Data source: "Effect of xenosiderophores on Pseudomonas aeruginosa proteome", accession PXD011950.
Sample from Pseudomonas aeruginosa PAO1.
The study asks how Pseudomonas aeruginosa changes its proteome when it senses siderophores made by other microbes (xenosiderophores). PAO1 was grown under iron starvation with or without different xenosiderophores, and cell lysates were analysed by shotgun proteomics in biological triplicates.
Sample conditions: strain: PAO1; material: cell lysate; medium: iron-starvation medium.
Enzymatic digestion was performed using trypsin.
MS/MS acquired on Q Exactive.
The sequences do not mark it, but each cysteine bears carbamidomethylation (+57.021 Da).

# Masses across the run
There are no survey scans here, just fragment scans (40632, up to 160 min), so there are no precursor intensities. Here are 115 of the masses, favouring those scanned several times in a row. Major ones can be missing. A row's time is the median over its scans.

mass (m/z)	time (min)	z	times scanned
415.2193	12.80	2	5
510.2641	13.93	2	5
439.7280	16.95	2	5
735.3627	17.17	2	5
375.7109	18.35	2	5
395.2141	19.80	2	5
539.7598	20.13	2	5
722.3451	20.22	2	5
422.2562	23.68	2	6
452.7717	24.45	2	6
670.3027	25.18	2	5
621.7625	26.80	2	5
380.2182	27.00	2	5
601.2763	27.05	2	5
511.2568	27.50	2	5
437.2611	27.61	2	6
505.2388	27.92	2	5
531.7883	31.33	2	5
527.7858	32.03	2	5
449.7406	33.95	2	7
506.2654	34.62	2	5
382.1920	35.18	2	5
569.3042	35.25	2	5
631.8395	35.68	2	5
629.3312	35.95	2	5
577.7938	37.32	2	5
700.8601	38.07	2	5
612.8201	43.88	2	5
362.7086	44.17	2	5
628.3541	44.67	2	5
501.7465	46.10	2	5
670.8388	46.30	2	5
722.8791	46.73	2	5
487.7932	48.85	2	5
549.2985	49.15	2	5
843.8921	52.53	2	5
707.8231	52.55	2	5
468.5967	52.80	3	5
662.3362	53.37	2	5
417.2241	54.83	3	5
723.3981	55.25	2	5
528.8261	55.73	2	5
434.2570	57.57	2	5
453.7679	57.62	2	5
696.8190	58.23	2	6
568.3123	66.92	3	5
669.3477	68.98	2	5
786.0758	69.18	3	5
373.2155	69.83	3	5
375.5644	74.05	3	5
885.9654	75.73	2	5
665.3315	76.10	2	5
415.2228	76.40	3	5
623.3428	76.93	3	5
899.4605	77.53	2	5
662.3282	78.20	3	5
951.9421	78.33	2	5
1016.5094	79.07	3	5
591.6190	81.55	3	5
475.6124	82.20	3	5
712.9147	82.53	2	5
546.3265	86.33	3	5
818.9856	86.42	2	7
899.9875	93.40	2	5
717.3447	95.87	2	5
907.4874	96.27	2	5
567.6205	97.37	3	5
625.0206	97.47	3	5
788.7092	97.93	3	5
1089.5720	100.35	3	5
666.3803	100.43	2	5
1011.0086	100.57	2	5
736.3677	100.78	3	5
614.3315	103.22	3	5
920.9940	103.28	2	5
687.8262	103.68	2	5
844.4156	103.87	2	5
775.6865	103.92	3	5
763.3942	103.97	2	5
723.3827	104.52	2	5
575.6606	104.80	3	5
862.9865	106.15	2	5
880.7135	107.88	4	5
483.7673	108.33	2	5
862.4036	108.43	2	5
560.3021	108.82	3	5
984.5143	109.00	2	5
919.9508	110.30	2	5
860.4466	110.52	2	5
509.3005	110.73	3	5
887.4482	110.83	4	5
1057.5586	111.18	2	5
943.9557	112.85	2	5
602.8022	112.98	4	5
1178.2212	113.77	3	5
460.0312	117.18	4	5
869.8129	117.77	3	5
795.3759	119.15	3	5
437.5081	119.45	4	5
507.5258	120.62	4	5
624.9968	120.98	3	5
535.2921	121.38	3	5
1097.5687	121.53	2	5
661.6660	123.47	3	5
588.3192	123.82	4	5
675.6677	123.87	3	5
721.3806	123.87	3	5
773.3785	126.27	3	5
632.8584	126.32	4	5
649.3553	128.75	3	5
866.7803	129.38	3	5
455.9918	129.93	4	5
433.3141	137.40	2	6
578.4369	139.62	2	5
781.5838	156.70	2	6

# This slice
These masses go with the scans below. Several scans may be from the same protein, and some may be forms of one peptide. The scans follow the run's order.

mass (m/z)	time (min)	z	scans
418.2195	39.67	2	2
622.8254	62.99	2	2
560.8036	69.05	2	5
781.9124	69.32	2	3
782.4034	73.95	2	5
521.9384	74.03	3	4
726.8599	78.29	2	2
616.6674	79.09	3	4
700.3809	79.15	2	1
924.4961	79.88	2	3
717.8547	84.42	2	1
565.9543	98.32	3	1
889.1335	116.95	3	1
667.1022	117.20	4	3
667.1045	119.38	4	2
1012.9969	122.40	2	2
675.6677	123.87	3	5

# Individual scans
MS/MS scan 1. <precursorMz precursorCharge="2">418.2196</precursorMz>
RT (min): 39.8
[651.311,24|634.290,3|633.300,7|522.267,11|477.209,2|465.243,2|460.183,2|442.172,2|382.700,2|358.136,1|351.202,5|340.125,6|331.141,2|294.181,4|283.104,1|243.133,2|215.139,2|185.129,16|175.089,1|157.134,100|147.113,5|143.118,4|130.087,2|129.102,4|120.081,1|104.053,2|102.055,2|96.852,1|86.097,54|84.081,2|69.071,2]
Peak labels: 147.11 (y1), 294.18 (y2), 351.20 (y3), 465.24 (y4), 522.27 (y5), 651.31 (y6), 382.70 (y7++), 185.13 (b2), 129.10 (y1-H2O), 130.09 (y1-NH3), 633.30 (y6-H2O), 157.13 (a2), 215.14 (internal IE-CO), 243.13 (internal IE), 358.14 (internal EGNG), 84.08 (imm. K-NH3), 86.10 (imm. L/I), 102.06 (imm. E), 120.08 (imm. F)
Best hit: AIEGNGFK (99%)
Source protein: Probable cold-shock protein (PA0456, Q9I662)

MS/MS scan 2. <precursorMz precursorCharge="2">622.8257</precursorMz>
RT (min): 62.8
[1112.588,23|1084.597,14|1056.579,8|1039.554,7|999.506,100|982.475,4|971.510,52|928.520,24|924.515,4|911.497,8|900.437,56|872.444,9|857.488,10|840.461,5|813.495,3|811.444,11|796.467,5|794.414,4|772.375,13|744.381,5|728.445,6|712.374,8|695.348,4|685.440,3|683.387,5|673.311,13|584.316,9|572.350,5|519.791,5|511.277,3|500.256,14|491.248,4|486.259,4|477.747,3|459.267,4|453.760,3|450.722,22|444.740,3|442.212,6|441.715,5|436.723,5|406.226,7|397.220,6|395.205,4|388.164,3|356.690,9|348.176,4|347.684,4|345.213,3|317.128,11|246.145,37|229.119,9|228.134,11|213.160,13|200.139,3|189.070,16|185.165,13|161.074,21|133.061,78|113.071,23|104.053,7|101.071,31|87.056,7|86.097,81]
Peak labels: 133.06 (y1), 246.15 (y2), 345.21 (y3), 728.45 (y6), 857.49 (y7), 928.52 (y8), 1056.58 (y9), 189.07 (b2), 317.13 (b3), 388.16 (b4), 673.31 (b6), 772.38 (b7), 900.44 (b8), 450.72 (b8++), 999.51 (b9), 500.26 (b9++), 1112.59 (b10), 228.13 (y2-H2O), 229.12 (y2-NH3), 840.46 (y7-NH3), 911.50 (y8-NH3), 1039.55 (y9-NH3), 519.79 (y9-H2O++), 441.72 (b8-H2O++), 442.21 (b8-NH3++), 982.48 (b9-NH3), 491.25 (b9-H2O++), 161.07 (a2), 744.38 (a7), 872.44 (a8), 971.51 (a9), 1084.60 (a10), 185.17 (internal VI-CO), 213.16 (internal VI), 86.10 (imm. L/I), 87.06 (imm. N), 101.07 (imm. Q), 104.05 (imm. M)
Best hit: GMQAERVQVIN (99%)
Source protein: Probable cold-shock protein (PA0456, Q9I662)
Probable co-eluting peptide: ESSQQIILNGR, charge 2, m/z 622.83; its peaks: 459.27 (y4), 572.35 (y5), 685.44 (y6), 813.50 (y7)

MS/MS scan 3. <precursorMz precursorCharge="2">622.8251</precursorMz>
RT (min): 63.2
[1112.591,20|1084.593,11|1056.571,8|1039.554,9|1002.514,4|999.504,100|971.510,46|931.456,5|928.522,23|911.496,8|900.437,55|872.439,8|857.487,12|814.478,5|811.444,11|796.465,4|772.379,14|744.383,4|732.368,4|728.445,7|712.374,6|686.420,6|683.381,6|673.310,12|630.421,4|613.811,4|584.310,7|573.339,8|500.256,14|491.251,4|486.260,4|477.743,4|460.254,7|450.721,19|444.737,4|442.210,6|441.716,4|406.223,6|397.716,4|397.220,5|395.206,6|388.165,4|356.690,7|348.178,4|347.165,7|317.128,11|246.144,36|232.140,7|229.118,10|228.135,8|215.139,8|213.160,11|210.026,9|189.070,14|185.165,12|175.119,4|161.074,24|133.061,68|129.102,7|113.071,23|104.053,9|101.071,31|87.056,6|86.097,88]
Same precursor as scan 2 and at about the same time. The peaks in common include that scan's b9++, b10, y1, y2, y6, y7, y8 and y9.
Peak labels: 133.06 (y1), 246.14 (y2), 728.45 (y6), 857.49 (y7), 928.52 (y8), 1056.57 (y9), 189.07 (b2), 317.13 (b3), 388.17 (b4), 673.31 (b6), 772.38 (b7), 900.44 (b8), 450.72 (b8++), 999.50 (b9), 500.26 (b9++), 1112.59 (b10), 228.14 (y2-H2O), 229.12 (y2-NH3), 911.50 (y8-NH3), 1039.55 (y9-NH3), 441.72 (b8-H2O++), 442.21 (b8-NH3++), 491.25 (b9-H2O++), 161.07 (a2), 744.38 (a7), 872.44 (a8), 971.51 (a9), 1084.59 (a10), 185.17 (internal VI-CO), 213.16 (internal VI), 86.10 (imm. L/I), 87.06 (imm. N), 101.07 (imm. Q), 104.05 (imm. M)
Best hit: GMQAERVQVIN (99%)
Source protein: Probable cold-shock protein (PA0456, Q9I662)

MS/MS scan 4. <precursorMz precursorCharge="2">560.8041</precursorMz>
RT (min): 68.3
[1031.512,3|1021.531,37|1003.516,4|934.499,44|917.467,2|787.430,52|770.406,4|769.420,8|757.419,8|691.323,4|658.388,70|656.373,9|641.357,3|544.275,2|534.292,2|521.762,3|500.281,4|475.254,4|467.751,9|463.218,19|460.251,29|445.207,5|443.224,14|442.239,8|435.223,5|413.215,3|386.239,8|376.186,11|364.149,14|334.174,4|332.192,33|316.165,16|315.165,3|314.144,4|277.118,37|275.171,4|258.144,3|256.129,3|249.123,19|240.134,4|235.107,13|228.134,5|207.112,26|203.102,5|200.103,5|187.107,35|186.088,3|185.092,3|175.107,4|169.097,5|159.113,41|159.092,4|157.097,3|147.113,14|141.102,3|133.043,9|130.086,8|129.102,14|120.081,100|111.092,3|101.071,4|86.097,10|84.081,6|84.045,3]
Peak labels: 147.11 (y1), 275.17 (y2), 332.19 (y3), 460.25 (y4), 658.39 (y6), 787.43 (y7), 934.50 (y8), 467.75 (y8++), 1021.53 (y9), 187.11 (b2), 334.17 (b3), 463.22 (b4), 129.10 (y1-H2O), 130.09 (y1-NH3), 258.14 (y2-NH3), 315.17 (y3-NH3), 442.24 (y4-H2O), 443.22 (y4-NH3), 641.36 (y6-NH3), 769.42 (y7-H2O), 770.41 (y7-NH3), 917.47 (y8-NH3), 1003.52 (y9-H2O), 169.10 (b2-H2O), 316.17 (b3-H2O), 445.21 (b4-H2O), 544.28 (b5-H2O), 159.11 (a2), 435.22 (a4), 186.09 (internal QG), 207.11 (internal SF-CO), 228.13 (internal VQ), 235.11 (internal SF), 249.12 (internal FE-CO), 277.12 (internal FE), 314.14 (internal QGQ), 364.15 (internal SFE), 376.19 (internal FEV), 413.22 (internal VQGQ), 475.25 (internal FEVV), 84.05 (imm. E-H2O), 84.08 (imm. K-NH3), 101.07 (imm. Q), 120.08 (imm. F)
Best hit: VSFEVVQGQK (99%)
Source protein: Probable cold-shock protein (PA0456, Q9I662)

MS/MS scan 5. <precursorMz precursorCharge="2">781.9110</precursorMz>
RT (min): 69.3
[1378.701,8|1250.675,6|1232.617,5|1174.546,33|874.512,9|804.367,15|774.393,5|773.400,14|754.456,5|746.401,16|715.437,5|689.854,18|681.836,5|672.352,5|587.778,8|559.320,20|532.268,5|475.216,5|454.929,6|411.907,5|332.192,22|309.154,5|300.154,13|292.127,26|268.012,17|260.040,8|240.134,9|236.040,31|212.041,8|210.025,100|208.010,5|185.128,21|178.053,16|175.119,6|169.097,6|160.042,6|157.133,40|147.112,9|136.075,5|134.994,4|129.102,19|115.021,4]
Relative to scan 1, this peptide measures about 727.38 Da heavier. Recurring here: scan 1's b2 and y1. Moved by the same mass: that scan's y6 to 1378.70 (y13 here).
Peak labels: 147.11 (y1), 332.19 (y3), 532.27 (y5), 746.40 (y7), 874.51 (y8), 1378.70 (y13), 689.85 (y13++), 185.13 (b2), 129.10 (y1-H2O), 1232.62 (y12-NH3), 157.13 (a2), 773.40 (precursor-NH3++), 300.15 (internal IEG)
Best hit: AIEGNGFKTLAEGQK (90%)
Source protein: Probable cold-shock protein (PA0456, Q9I662)

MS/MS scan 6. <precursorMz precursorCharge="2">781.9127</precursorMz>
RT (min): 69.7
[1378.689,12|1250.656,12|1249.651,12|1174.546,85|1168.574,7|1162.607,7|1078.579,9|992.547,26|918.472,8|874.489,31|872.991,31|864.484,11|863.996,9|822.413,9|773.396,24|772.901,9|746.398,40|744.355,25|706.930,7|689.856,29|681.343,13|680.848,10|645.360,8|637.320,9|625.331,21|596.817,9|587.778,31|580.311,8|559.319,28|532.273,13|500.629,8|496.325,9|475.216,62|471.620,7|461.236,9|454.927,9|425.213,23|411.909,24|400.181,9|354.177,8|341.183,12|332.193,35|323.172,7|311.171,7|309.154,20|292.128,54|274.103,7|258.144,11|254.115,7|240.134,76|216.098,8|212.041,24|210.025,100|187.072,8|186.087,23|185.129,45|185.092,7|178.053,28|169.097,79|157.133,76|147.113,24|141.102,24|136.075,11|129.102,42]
The same precursor as scan 5 and at about the same time. Shared peaks include that scan's b2, y1, y3, y5, y7, y13 and y13++.
Peak labels: 147.11 (y1), 332.19 (y3), 461.24 (y4), 532.27 (y5), 645.36 (y6), 746.40 (y7), 874.49 (y8), 1078.58 (y10), 596.82 (y11++), 1249.65 (y12), 625.33 (y12++), 1378.69 (y13), 689.86 (y13++), 185.13 (b2), 918.47 (b9), 129.10 (y1-H2O), 258.14 (y2-NH3), 680.85 (y13-H2O++), 681.34 (y13-NH3++), 157.13 (a2), 772.90 (precursor-H2O++), 773.40 (precursor-NH3++), 1250.66 (y12 13C)
Best hit: AIEGNGFKTLAEGQK (99%)
Source protein: Probable cold-shock protein (PA0456, Q9I662)

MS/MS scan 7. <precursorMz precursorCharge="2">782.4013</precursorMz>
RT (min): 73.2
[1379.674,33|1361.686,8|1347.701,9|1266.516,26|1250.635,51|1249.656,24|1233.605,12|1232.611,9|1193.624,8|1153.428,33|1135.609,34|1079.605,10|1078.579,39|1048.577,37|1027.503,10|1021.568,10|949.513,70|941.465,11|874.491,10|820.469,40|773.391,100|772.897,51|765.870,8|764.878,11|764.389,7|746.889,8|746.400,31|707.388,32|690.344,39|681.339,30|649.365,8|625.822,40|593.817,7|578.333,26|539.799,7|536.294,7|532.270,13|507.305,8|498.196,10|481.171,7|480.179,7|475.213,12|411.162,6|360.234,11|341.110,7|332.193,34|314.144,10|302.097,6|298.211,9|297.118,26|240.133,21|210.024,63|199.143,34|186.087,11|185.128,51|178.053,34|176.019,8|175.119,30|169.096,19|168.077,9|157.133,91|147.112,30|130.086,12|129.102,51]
Relative to scan 6, this peptide measures about 0.98 Da heavier. The peaks in common include that scan's b2, y1, y3, y5, y7, y8 and y10. Shifted by that mass, divided by the ion's charge: that scan's y12 to 1250.64, y12++ to 625.82, y13 to 1379.67, y13++ to 690.34.
Peak labels: 147.11 (y1), 332.19 (y3), 532.27 (y5), 746.40 (y7), 874.49 (y8), 1021.57 (y9), 1078.58 (y10), 539.80 (y10++), 1193.62 (y11), 1250.64 (y12), 625.82 (y12++), 1379.67 (y13), 690.34 (y13++), 746.89 (y14++), 185.13 (b2), 1232.61 (b12), 129.10 (y1-H2O), 130.09 (y1-NH3), 1233.61 (y12-NH3), 1361.69 (y13-H2O), 681.34 (y13-H2O++), 157.13 (a2), 773.39 (precursor-H2O++), 186.09 (internal GQ), 302.10 (internal EGN[Deamidated])
Best hit: AIEGN[Deamidated]GFKTLAEGQK (98%)
Source protein: Probable cold-shock protein (PA0456, Q9I662)

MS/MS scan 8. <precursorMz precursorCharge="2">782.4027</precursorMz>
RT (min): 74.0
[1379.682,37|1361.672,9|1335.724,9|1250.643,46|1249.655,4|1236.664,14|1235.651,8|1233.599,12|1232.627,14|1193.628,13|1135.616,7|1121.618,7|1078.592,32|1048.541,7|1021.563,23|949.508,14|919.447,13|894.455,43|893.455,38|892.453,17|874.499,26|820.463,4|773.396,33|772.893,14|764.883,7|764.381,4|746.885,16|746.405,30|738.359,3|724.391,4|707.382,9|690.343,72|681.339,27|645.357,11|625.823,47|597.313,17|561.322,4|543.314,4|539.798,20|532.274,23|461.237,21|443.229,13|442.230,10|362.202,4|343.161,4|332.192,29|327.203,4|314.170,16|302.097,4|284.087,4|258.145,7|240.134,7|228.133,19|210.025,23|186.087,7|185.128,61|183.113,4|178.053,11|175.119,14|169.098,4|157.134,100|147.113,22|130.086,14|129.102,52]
The same precursor as scan 7. The peaks in common include scan 7's y10, y10++, y11, y12, y12++, y13, y13++ and y14++.
Peak labels: 147.11 (y1), 332.19 (y3), 461.24 (y4), 532.27 (y5), 645.36 (y6), 746.41 (y7), 874.50 (y8), 1021.56 (y9), 1078.59 (y10), 539.80 (y10++), 1193.63 (y11), 597.31 (y11++), 1250.64 (y12), 625.82 (y12++), 1379.68 (y13), 690.34 (y13++), 746.89 (y14++), 185.13 (b2), 314.17 (b3), 919.45 (b9), 1232.63 (b12), 129.10 (y1-H2O), 130.09 (y1-NH3), 258.15 (y2-NH3), 443.23 (y4-H2O), 1233.60 (y12-NH3), 1361.67 (y13-H2O), 681.34 (y13-H2O++), 157.13 (a2), 773.40 (precursor-H2O++), 186.09 (internal GQ), 284.09 (internal EGN[Deamidated]-H2O), 302.10 (internal EGN[Deamidated])
Best hit: AIEGN[Deamidated]GFKTLAEGQK (99%)
Source protein: Probable cold-shock protein (PA0456, Q9I662)

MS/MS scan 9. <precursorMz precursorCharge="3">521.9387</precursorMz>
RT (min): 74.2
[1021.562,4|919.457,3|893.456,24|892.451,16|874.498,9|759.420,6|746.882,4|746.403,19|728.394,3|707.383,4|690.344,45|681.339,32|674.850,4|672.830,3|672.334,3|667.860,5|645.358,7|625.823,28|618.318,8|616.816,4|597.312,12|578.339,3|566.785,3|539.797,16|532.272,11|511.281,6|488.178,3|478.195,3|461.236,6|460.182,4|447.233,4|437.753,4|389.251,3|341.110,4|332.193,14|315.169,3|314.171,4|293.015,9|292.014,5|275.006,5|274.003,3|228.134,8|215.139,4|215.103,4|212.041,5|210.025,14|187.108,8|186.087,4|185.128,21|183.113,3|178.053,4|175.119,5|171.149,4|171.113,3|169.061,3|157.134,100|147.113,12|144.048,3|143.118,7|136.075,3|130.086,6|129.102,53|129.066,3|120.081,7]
Same neutral mass as scan 8, at another charge and at about the same time. The peaks in common include that scan's y7, y8, y9, y10++, y11++, y12++, y13++ and y14++.
Peak labels: 147.11 (y1), 332.19 (y3), 461.24 (y4), 532.27 (y5), 645.36 (y6), 746.40 (y7), 874.50 (y8), 437.75 (y8++), 1021.56 (y9), 539.80 (y10++), 597.31 (y11++), 625.82 (y12++), 690.34 (y13++), 746.88 (y14++), 185.13 (b2), 314.17 (b3), 919.46 (b9), 616.82 (b12++), 129.10 (y1-H2O), 130.09 (y1-NH3), 315.17 (y3-NH3), 728.39 (y7-H2O), 681.34 (y13-H2O++), 157.13 (a2), 186.09 (internal GQ), 215.14 (internal TL), 120.08 (imm. F)
Best hit: AIEGN[Deamidated]GFKTLAEGQK (99%)
Source protein: Probable cold-shock protein (PA0456, Q9I662)

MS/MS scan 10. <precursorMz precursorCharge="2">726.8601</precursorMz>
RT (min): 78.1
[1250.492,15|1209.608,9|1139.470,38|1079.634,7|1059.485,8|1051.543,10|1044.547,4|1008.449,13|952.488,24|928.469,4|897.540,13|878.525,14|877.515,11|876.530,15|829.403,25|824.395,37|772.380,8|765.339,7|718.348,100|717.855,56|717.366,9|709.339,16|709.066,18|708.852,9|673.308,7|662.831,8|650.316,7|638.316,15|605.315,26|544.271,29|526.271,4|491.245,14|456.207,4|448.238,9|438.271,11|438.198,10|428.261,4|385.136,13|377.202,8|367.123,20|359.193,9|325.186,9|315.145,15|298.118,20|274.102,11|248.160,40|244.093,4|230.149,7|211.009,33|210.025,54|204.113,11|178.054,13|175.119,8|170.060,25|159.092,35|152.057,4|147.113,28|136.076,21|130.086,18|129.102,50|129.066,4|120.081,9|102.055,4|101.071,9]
Peak labels: 147.11 (y1), 248.16 (y2), 377.20 (y3), 491.25 (y4), 638.32 (y5), 824.40 (y6), 952.49 (y7), 1051.54 (y8), 1209.61 (y10), 605.32 (y10++), 662.83 (y11++), 244.09 (b2), 129.10 (y1-H2O), 130.09 (y1-NH3), 230.15 (y2-H2O), 359.19 (y3-H2O), 385.14 (b4-NH3), 1059.49 (b9-NH3), 101.07 (a1), 717.86 (precursor-H2O++), 718.35 (precursor-NH3++), 274.10 (internal N[Deamidated]GT), 102.06 (imm. E), 120.08 (imm. F), 159.09 (imm. W)
Best hit: QN[Deamidated]GTVKWFNETK (99%)
Source protein: Probable cold-shock protein (PA0456, Q9I662)

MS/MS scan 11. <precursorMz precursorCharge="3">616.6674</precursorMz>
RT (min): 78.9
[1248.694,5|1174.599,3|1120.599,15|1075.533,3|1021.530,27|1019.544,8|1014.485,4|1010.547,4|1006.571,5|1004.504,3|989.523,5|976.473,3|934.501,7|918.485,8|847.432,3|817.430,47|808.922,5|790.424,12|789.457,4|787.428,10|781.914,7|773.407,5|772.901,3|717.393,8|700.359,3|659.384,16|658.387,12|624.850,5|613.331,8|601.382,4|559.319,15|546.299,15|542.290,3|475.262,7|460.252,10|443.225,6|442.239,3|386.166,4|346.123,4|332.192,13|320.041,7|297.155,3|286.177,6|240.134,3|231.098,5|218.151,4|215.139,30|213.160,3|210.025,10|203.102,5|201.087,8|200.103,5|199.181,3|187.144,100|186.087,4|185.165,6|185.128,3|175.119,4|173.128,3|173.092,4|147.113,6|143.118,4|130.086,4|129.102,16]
Compared with scan 4, this peptide measures about 727.39 Da heavier. Recurring here: scan 4's y1, y3, y4, y6, y7, y8 and y9.
Peak labels: 147.11 (y1), 332.19 (y3), 460.25 (y4), 559.32 (y5), 658.39 (y6), 787.43 (y7), 934.50 (y8), 1021.53 (y9), 1120.60 (y10), 1248.69 (y11), 624.85 (y11++), 717.39 (y13++), 781.91 (y14++), 817.43 (y15++), 215.14 (b2), 286.18 (b3), 129.10 (y1-H2O), 130.09 (y1-NH3), 442.24 (y4-H2O), 443.23 (y4-NH3), 542.29 (y5-NH3), 1004.50 (y9-NH3), 772.90 (y14-H2O++), 808.92 (y15-NH3++), 187.14 (a2), 173.09 (internal AE-CO), 185.13 (internal LA), 186.09 (internal GQ), 201.09 (internal AE), 386.17 (internal AEGQ), 773.41 (y14-H2O++ 13C)
Best hit: TLAEGQKVSFEVVQGQK (99%)
Source protein: Probable cold-shock protein (PA0456, Q9I662)

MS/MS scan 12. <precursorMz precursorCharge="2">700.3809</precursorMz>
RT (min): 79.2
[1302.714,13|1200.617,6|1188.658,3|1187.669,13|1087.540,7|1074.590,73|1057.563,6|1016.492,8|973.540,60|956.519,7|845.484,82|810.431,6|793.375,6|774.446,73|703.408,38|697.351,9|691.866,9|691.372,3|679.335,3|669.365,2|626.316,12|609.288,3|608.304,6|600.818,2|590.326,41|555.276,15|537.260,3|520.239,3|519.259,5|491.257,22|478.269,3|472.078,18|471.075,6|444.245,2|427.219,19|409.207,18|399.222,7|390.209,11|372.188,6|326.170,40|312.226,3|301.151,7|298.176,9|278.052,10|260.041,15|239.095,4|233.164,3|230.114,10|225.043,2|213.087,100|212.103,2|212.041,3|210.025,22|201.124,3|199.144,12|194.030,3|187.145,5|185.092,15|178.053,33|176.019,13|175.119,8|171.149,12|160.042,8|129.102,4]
Peak labels: 175.12 (y1), 390.21 (y4), 491.26 (y5), 590.33 (y6), 703.41 (y7), 774.45 (y8), 845.48 (y9), 973.54 (y10), 1074.59 (y11), 1187.67 (y12), 213.09 (b2), 326.17 (b3), 427.22 (b4), 555.28 (b5), 626.32 (b6), 697.35 (b7), 810.43 (b8), 956.52 (y10-NH3), 478.27 (y10-H2O++), 1057.56 (y11-NH3), 409.21 (b4-H2O), 608.30 (b6-H2O), 609.29 (b6-NH3), 679.34 (b7-H2O), 185.09 (a2), 298.18 (a3), 399.22 (a4), 691.37 (precursor-H2O++), 691.87 (precursor-NH3++), 201.12 (internal VT), 212.10 (internal TQ-H2O), 230.11 (internal TQ), 301.15 (internal TQA), 372.19 (internal TQAA)
Best hit: PDITQAAIVTGASR (99%)
Source protein: Probable short-chain dehydrogenase (PA1470, Q9I3P2)

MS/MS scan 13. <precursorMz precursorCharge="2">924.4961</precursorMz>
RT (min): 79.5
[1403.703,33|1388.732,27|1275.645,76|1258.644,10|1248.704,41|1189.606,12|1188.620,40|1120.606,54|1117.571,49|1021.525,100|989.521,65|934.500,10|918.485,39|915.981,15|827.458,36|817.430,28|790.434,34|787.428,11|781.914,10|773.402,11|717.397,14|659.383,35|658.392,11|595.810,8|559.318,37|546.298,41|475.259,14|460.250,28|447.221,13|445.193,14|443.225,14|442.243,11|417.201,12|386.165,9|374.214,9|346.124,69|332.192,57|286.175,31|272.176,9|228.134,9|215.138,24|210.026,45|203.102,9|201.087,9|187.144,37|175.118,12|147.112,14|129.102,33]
Same neutral mass as scan 11, in a different charge state. Recurring here: that scan's y7, y8, y9, y10, y11, y13++, y14++ and y15++.
Peak labels: 147.11 (y1), 332.19 (y3), 460.25 (y4), 559.32 (y5), 658.39 (y6), 787.43 (y7), 934.50 (y8), 1021.53 (y9), 1120.61 (y10), 1248.70 (y11), 717.40 (y13++), 781.91 (y14++), 817.43 (y15++), 215.14 (b2), 286.18 (b3), 827.46 (b8), 595.81 (b11++), 1388.73 (b13), 129.10 (y1-H2O), 442.24 (y4-H2O), 443.23 (y4-NH3), 773.40 (y14-NH3++), 187.14 (a2), 915.98 (precursor-NH3++), 201.09 (internal AE), 228.13 (internal VQ), 386.17 (internal AEGQ)
Best hit: TLAEGQKVSFEVVQGQK (99%)
Source protein: Probable cold-shock protein (PA0456, Q9I662)
Probable co-eluting peptide: TEDVQSAQAQMLATQAR, charge 2, m/z 924.45; its peaks: 175.12 (y1), 346.12 (b3), 374.21 (y3), 445.19 (b4), 475.26 (y4), 546.30 (y5), 659.38 (y6), 918.49 (y8), 989.52 (y9), 1117.57 (y10), 1188.62 (y11), 1275.65 (y12), 1403.70 (y13)

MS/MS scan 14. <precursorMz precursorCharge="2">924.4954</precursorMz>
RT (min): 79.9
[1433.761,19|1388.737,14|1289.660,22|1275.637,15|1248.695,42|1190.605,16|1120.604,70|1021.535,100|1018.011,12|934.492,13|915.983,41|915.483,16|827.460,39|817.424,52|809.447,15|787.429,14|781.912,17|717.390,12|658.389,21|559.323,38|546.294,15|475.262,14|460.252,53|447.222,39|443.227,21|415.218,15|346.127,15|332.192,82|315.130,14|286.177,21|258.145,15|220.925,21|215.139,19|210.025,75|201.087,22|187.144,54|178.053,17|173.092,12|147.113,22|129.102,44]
The same precursor as scan 13 and at about the same time. Shared peaks include that scan's y7, y8, y9, y10, y11, y13++, y14++ and y15++.
Peak labels: 147.11 (y1), 332.19 (y3), 460.25 (y4), 559.32 (y5), 658.39 (y6), 787.43 (y7), 934.49 (y8), 1021.54 (y9), 1120.60 (y10), 1248.70 (y11), 1433.76 (y13), 717.39 (y13++), 781.91 (y14++), 817.42 (y15++), 215.14 (b2), 286.18 (b3), 415.22 (b4), 827.46 (b8), 1190.61 (b11), 1289.66 (b12), 1388.74 (b13), 129.10 (y1-H2O), 258.15 (y2-NH3), 443.23 (y4-NH3), 809.45 (b8-H2O), 187.14 (a2), 915.48 (precursor-H2O++), 915.98 (precursor-NH3++), 173.09 (internal AE-CO), 201.09 (internal AE), 315.13 (internal EGQ)
Best hit: TLAEGQKVSFEVVQGQK (99%)
Source protein: Probable cold-shock protein (PA0456, Q9I662)

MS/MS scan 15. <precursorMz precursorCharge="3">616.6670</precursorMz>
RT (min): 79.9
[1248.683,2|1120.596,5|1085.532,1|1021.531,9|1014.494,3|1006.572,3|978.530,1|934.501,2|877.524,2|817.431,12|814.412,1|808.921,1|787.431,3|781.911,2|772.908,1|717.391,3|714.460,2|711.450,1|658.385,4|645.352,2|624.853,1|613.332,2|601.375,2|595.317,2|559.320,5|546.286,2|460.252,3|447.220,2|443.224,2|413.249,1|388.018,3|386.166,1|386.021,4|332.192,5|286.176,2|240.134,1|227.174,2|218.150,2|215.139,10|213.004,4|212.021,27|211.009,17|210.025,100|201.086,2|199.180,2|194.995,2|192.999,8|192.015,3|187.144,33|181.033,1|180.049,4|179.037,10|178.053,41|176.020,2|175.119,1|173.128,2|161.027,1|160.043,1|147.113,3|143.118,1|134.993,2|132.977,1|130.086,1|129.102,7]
The same precursor as scan 11. Recurring here: scan 11's y8, y9, y10, y11, y11++, y13++, y14++ and y15++.
Peak labels: 147.11 (y1), 332.19 (y3), 460.25 (y4), 559.32 (y5), 658.39 (y6), 787.43 (y7), 934.50 (y8), 1021.53 (y9), 1120.60 (y10), 1248.68 (y11), 624.85 (y11++), 717.39 (y13++), 781.91 (y14++), 817.43 (y15++), 215.14 (b2), 286.18 (b3), 129.10 (y1-H2O), 130.09 (y1-NH3), 443.22 (y4-NH3), 772.91 (y14-H2O++), 808.92 (y15-NH3++), 187.14 (a2), 386.17 (internal AEGQ), 413.25 (internal GQKV)
Best hit: TLAEGQKVSFEVVQGQK (99%)
Source protein: Probable cold-shock protein (PA0456, Q9I662)

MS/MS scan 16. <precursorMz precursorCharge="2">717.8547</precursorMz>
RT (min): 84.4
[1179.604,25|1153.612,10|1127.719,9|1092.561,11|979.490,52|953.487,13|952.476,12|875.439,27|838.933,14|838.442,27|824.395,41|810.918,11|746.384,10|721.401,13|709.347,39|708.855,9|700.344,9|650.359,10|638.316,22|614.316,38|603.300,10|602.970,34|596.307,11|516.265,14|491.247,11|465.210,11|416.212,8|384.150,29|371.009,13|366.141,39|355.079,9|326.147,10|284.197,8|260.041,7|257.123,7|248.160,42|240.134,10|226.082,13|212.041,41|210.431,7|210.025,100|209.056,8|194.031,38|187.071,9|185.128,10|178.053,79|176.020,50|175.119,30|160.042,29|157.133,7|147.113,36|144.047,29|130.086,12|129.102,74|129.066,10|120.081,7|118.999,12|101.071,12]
Against scan 10, this peptide measures about 18.01 Da lighter. Recurring here: scan 10's y1, y2, y4, y5, y6 and y7. Shifted by that mass: scan 10's b2 to 226.08.
Peak labels: 147.11 (y1), 248.16 (y2), 491.25 (y4), 638.32 (y5), 824.40 (y6), 952.48 (y7), 226.08 (b2), 384.15 (b4), 129.10 (y1-H2O), 130.09 (y1-NH3), 596.31 (y10-H2O++), 209.06 (b2-NH3), 366.14 (b4-H2O), 465.21 (b5-H2O), 708.86 (precursor-H2O++), 709.35 (precursor-NH3++), 101.07 (imm. Q), 120.08 (imm. F), 953.49 (y7 13C)
Best hit: [Gln->pyro-Glu]-QNGTVKWFNETK (99%)
Source protein: Probable cold-shock protein (PA0456, Q9I662)
Probable co-eluting peptide: AGQSIEEAGTAFVR, charge 2, m/z 718.36; its peaks: 129.07 (b2), 175.12 (y1), 257.12 (b3), 650.36 (y6), 721.40 (y7), 979.49 (y9), 1092.56 (y10), 1179.60 (y11)

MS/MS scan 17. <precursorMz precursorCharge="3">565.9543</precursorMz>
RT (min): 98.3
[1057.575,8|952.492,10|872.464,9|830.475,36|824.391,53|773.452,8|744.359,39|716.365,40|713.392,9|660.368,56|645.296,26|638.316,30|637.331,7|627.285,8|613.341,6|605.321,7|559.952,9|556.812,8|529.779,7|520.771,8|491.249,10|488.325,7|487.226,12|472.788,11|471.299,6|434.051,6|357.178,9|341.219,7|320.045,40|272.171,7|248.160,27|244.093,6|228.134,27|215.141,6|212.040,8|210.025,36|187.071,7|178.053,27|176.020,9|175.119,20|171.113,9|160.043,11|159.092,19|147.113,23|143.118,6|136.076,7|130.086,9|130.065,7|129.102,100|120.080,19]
Against scan 10, the neutral mass is about 243.14 Da heavier. The peaks in common include that scan's y1, y2, y4, y5, y6, y7 and y10++. Shifted by that mass: scan 10's b2 to 487.23 (b4 here).
Peak labels: 147.11 (y1), 248.16 (y2), 491.25 (y4), 638.32 (y5), 824.39 (y6), 952.49 (y7), 605.32 (y10++), 487.23 (b4), 645.30 (b6), 744.36 (b7), 872.46 (b8), 529.78 (b9++), 129.10 (y1-H2O), 130.09 (y1-NH3), 627.29 (b6-H2O), 520.77 (b9-H2O++), 716.37 (a7), 559.95 (precursor-H2O+++), 120.08 (imm. F), 159.09 (imm. W)
Best hit: SRQN[Deamidated]GTVKWFNETK (98%)
Source protein: Probable cold-shock protein (PA0456, Q9I662)

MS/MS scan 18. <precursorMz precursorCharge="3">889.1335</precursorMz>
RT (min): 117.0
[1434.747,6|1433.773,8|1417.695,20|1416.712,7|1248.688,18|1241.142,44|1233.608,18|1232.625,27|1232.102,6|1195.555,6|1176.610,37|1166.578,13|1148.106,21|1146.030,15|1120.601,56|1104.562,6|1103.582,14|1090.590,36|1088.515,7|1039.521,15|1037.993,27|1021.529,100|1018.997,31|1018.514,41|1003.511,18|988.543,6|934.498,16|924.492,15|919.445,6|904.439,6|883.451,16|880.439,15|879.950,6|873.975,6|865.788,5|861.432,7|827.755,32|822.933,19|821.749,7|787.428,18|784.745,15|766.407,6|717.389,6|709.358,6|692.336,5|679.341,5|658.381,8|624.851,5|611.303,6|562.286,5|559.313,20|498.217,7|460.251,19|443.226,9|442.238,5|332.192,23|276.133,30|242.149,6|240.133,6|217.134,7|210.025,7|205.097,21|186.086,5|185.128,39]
Against scan 9, this peptide measures about 1101.58 Da heavier. Shared peaks include that scan's b2, b9 and y3. Moved by the same mass, divided by the ion's charge: that scan's y1 to 1248.69 (y11 here), y8++ to 988.54 (y18++ here), y10++ to 1090.59 (y20++ here), y11++ to 1148.11 (y21++ here), y12++ to 1176.61 (y22++ here).
Peak labels: 332.19 (y3), 460.25 (y4), 559.31 (y5), 658.38 (y6), 787.43 (y7), 934.50 (y8), 1021.53 (y9), 1120.60 (y10), 1248.69 (y11), 624.85 (y11++), 1433.77 (y13), 717.39 (y13++), 873.98 (y16++), 924.49 (y17++), 988.54 (y18++), 1090.59 (y20++), 1148.11 (y21++), 1176.61 (y22++), 784.75 (y22+++), 1241.14 (y23++), 827.76 (y23+++), 185.13 (b2), 919.45 (b9), 1103.58 (b11), 1232.63 (b12), 1417.70 (b14), 709.36 (b14++), 822.93 (b16++), 442.24 (y4-H2O), 443.23 (y4-NH3), 1003.51 (y9-H2O), 883.45 (precursor-NH3+++), 186.09 (internal GQ), 205.10 (internal GF)
Best hit: AIEGN[Deamidated]GFKTLAEGQKVSFEVVQGQK (99%)
Source protein: Probable cold-shock protein (PA0456, Q9I662)

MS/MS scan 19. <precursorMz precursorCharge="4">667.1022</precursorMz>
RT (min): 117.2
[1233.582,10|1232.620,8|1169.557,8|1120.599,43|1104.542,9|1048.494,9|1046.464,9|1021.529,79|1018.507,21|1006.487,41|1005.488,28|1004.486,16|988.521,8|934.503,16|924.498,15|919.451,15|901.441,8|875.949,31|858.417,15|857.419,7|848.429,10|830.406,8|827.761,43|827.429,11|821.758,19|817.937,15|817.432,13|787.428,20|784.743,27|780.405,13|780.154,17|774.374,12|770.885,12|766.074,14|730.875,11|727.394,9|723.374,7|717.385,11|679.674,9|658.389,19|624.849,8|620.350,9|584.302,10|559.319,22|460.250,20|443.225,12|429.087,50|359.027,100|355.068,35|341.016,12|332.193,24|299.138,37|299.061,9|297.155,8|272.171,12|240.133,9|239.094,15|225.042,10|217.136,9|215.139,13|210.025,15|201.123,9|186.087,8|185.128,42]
The same neutral mass as scan 18, in a different charge state and at about the same time. Shared peaks include that scan's y8, y9, y10, y11++, y13++, y17++, y22+++ and y23+++.
Peak labels: 332.19 (y3), 460.25 (y4), 559.32 (y5), 658.39 (y6), 787.43 (y7), 934.50 (y8), 1021.53 (y9), 1120.60 (y10), 624.85 (y11++), 717.39 (y13++), 817.43 (y15++), 924.50 (y17++), 727.39 (y20+++), 784.74 (y22+++), 827.76 (y23+++), 185.13 (b2), 919.45 (b9), 1232.62 (b12), 443.23 (y4-NH3), 901.44 (b9-H2O), 817.94 (y15++ 13C)
Best hit: AIEGN[Deamidated]GFKTLAEGQKVSFEVVQGQK (90%)
Source protein: Probable cold-shock protein (PA0456, Q9I662)

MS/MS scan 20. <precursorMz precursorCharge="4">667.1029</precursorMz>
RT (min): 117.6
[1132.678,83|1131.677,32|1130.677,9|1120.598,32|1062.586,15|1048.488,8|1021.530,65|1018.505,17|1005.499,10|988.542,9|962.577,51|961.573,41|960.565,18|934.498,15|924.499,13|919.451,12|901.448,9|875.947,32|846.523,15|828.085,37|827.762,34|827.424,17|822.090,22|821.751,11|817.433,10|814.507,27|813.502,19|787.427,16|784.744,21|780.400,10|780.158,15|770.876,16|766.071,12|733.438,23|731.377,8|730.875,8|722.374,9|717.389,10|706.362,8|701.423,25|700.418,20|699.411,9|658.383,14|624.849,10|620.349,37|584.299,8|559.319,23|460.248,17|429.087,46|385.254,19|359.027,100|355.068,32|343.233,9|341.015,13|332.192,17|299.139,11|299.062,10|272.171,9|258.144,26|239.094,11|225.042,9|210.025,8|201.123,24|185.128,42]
Same precursor as scan 19 and at about the same time. Recurring here: that scan's y9, y10, y11++, y13++, y15++, y17++, y22+++ and y23+++.
Peak labels: 332.19 (y3), 460.25 (y4), 559.32 (y5), 658.38 (y6), 787.43 (y7), 934.50 (y8), 1021.53 (y9), 1120.60 (y10), 624.85 (y11++), 717.39 (y13++), 817.43 (y15++), 924.50 (y17++), 988.54 (y18++), 784.74 (y22+++), 827.76 (y23+++), 185.13 (b2), 919.45 (b9), 258.14 (y2-NH3), 901.45 (b9-H2O), 343.23 (internal KTL)
Best hit: AIEGN[Deamidated]GFKTLAEGQKVSFEVVQGQK (90%)
Source protein: Probable cold-shock protein (PA0456, Q9I662)

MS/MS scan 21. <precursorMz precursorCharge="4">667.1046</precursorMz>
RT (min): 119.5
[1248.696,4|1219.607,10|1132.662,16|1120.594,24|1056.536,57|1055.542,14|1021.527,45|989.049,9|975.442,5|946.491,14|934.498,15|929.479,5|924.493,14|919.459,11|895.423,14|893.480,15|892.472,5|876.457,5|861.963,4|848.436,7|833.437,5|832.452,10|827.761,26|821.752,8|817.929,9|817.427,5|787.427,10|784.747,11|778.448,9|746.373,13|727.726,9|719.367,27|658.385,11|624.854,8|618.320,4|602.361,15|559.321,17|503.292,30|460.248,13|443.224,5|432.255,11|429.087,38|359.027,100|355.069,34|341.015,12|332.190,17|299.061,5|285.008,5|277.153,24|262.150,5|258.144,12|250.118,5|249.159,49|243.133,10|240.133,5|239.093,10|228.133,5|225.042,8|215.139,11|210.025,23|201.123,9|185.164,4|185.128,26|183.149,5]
Same precursor as scan 20, but 2 min later. Shared peaks include scan 20's y8, y9, y10, y11++, y15++, y17++, y22+++ and y23+++.
Peak labels: 332.19 (y3), 460.25 (y4), 559.32 (y5), 658.39 (y6), 787.43 (y7), 934.50 (y8), 1021.53 (y9), 1120.59 (y10), 1248.70 (y11), 624.85 (y11++), 817.43 (y15++), 924.49 (y17++), 784.75 (y22+++), 827.76 (y23+++), 185.13 (b2), 919.46 (b9), 258.14 (y2-NH3), 443.22 (y4-NH3), 817.93 (y15++ 13C)
Best hit: AIEGN[Deamidated]GFKTLAEGQKVSFEVVQGQK (85%)
Source protein: Probable cold-shock protein (PA0456, Q9I662)

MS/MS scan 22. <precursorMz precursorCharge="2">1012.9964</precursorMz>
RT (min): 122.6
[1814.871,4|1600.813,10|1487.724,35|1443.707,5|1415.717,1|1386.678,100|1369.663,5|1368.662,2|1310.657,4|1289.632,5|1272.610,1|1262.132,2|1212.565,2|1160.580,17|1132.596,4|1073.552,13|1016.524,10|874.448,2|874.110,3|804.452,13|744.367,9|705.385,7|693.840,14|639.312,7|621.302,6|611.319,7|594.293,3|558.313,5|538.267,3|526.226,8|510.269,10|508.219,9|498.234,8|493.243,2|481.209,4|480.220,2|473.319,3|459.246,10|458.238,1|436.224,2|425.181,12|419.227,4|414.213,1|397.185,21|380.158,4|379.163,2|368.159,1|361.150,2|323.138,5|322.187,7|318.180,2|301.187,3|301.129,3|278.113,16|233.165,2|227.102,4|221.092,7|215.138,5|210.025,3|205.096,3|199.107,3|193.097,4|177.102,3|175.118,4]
Peak labels: 175.12 (y1), 322.19 (y2), 459.25 (y3), 558.31 (y4), 705.39 (y5), 804.45 (y6), 1016.52 (y8), 1073.55 (y9), 1160.58 (y10), 1289.63 (y11), 1386.68 (y12), 693.84 (y12++), 1487.72 (y13), 744.37 (y13++), 1600.81 (y14), 874.45 (y15++), 221.09 (b2), 278.11 (b3), 425.18 (b4), 538.27 (b5), 639.31 (b6), 1272.61 (y11-NH3), 1368.66 (y12-H2O), 1369.66 (y12-NH3), 621.30 (b6-H2O), 193.10 (a2), 397.19 (a4), 510.27 (a5), 611.32 (a6), 177.10 (internal GF-CO), 199.11 (internal TP), 205.10 (internal GF), 215.14 (internal IT), 227.10 (internal PE), 318.18 (internal GFI), 368.16 (internal YGF), 419.23 (internal GFIT)
Best hit: GYGFITPESGPDVFVHFR (99%)
Source protein: Probable cold-shock protein (PA0456, Q9I662)

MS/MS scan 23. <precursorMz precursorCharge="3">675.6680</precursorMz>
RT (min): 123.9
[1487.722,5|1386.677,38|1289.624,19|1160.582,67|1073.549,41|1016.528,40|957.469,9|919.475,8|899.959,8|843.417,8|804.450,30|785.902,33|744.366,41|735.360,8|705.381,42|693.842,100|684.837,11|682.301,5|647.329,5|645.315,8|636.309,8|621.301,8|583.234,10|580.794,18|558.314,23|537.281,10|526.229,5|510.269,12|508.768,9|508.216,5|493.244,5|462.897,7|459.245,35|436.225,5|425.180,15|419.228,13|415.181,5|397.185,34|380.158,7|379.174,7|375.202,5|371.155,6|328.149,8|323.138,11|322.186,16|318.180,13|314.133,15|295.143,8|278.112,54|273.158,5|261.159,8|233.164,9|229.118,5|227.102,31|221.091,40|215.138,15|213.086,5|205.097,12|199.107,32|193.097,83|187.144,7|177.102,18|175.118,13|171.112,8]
The same neutral mass as scan 22, in a different charge state. The peaks in common include that scan's y8, y9, y10, y11, y12, y12++, y13 and y13++.
Peak labels: 175.12 (y1), 322.19 (y2), 459.25 (y3), 558.31 (y4), 705.38 (y5), 804.45 (y6), 919.48 (y7), 1016.53 (y8), 508.77 (y8++), 1073.55 (y9), 537.28 (y9++), 1160.58 (y10), 580.79 (y10++), 1289.62 (y11), 645.32 (y11++), 1386.68 (y12), 693.84 (y12++), 1487.72 (y13), 744.37 (y13++), 221.09 (b2), 278.11 (b3), 425.18 (b4), 636.31 (y11-H2O++), 684.84 (y12-H2O++), 735.36 (y13-H2O++), 621.30 (b6-H2O), 193.10 (a2), 397.19 (a4), 171.11 (internal TP-CO), 177.10 (internal GF-CO), 187.14 (internal IT-CO), 199.11 (internal TP), 205.10 (internal GF), 213.09 (internal PD), 215.14 (internal IT), 227.10 (internal PE), 233.16 (internal FI-CO), 261.16 (internal FI), 314.13 (internal PES), 318.18 (internal GFI), 328.15 (internal TPE), 371.16 (internal PESG), 415.18 (internal TPES), 419.23 (internal GFIT), 583.23 (internal PESGPD)
Best hit: GYGFITPESGPDVFVHFR (99%)
Source protein: Probable cold-shock protein (PA0456, Q9I662)

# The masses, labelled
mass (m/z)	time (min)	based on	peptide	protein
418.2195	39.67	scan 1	AIEGNGFK	Probable cold-shock protein (Q9I662)
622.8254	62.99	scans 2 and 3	GMQAERVQVIN	Probable cold-shock protein (Q9I662)
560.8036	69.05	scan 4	VSFEVVQGQK	Probable cold-shock protein (Q9I662)
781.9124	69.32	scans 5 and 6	AIEGNGFKTLAEGQK	Probable cold-shock protein (Q9I662)
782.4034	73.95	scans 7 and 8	AIEGN[Deamidated]GFKTLAEGQK	Probable cold-shock protein (Q9I662)
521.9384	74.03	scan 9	AIEGN[Deamidated]GFKTLAEGQK	Probable cold-shock protein (Q9I662)
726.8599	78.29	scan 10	QN[Deamidated]GTVKWFNETK	Probable cold-shock protein (Q9I662)
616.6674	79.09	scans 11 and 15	TLAEGQKVSFEVVQGQK	Probable cold-shock protein (Q9I662)
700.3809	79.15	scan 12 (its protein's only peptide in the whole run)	PDITQAAIVTGASR	Probable short-chain dehydrogenase (Q9I3P2) (rests on one peptide)
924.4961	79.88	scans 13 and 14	TLAEGQKVSFEVVQGQK	Probable cold-shock protein (Q9I662)
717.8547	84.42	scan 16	[Gln->pyro-Glu]-QNGTVKWFNETK	Probable cold-shock protein (Q9I662)
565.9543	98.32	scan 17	SRQN[Deamidated]GTVKWFNETK	Probable cold-shock protein (Q9I662)
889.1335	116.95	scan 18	AIEGN[Deamidated]GFKTLAEGQKVSFEVVQGQK	Probable cold-shock protein (Q9I662)
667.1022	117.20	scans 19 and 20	AIEGN[Deamidated]GFKTLAEGQKVSFEVVQGQK	Probable cold-shock protein (Q9I662)
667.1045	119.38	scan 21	AIEGN[Deamidated]GFKTLAEGQKVSFEVVQGQK	Probable cold-shock protein (Q9I662)
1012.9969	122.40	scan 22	GYGFITPESGPDVFVHFR	Probable cold-shock protein (Q9I662)
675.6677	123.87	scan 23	GYGFITPESGPDVFVHFR	Probable cold-shock protein (Q9I662)

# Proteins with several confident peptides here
- Scans 1, 2, 3, 4, 5, 6, 7, 8, 9, 10, 11, 13, 14, 15, 16, 17, 18, 19, 20, 21, 22 and 23: 9 peptides of Probable cold-shock protein (PA0456, Q9I662). These scans cover residues 2-69 of its 69 residues.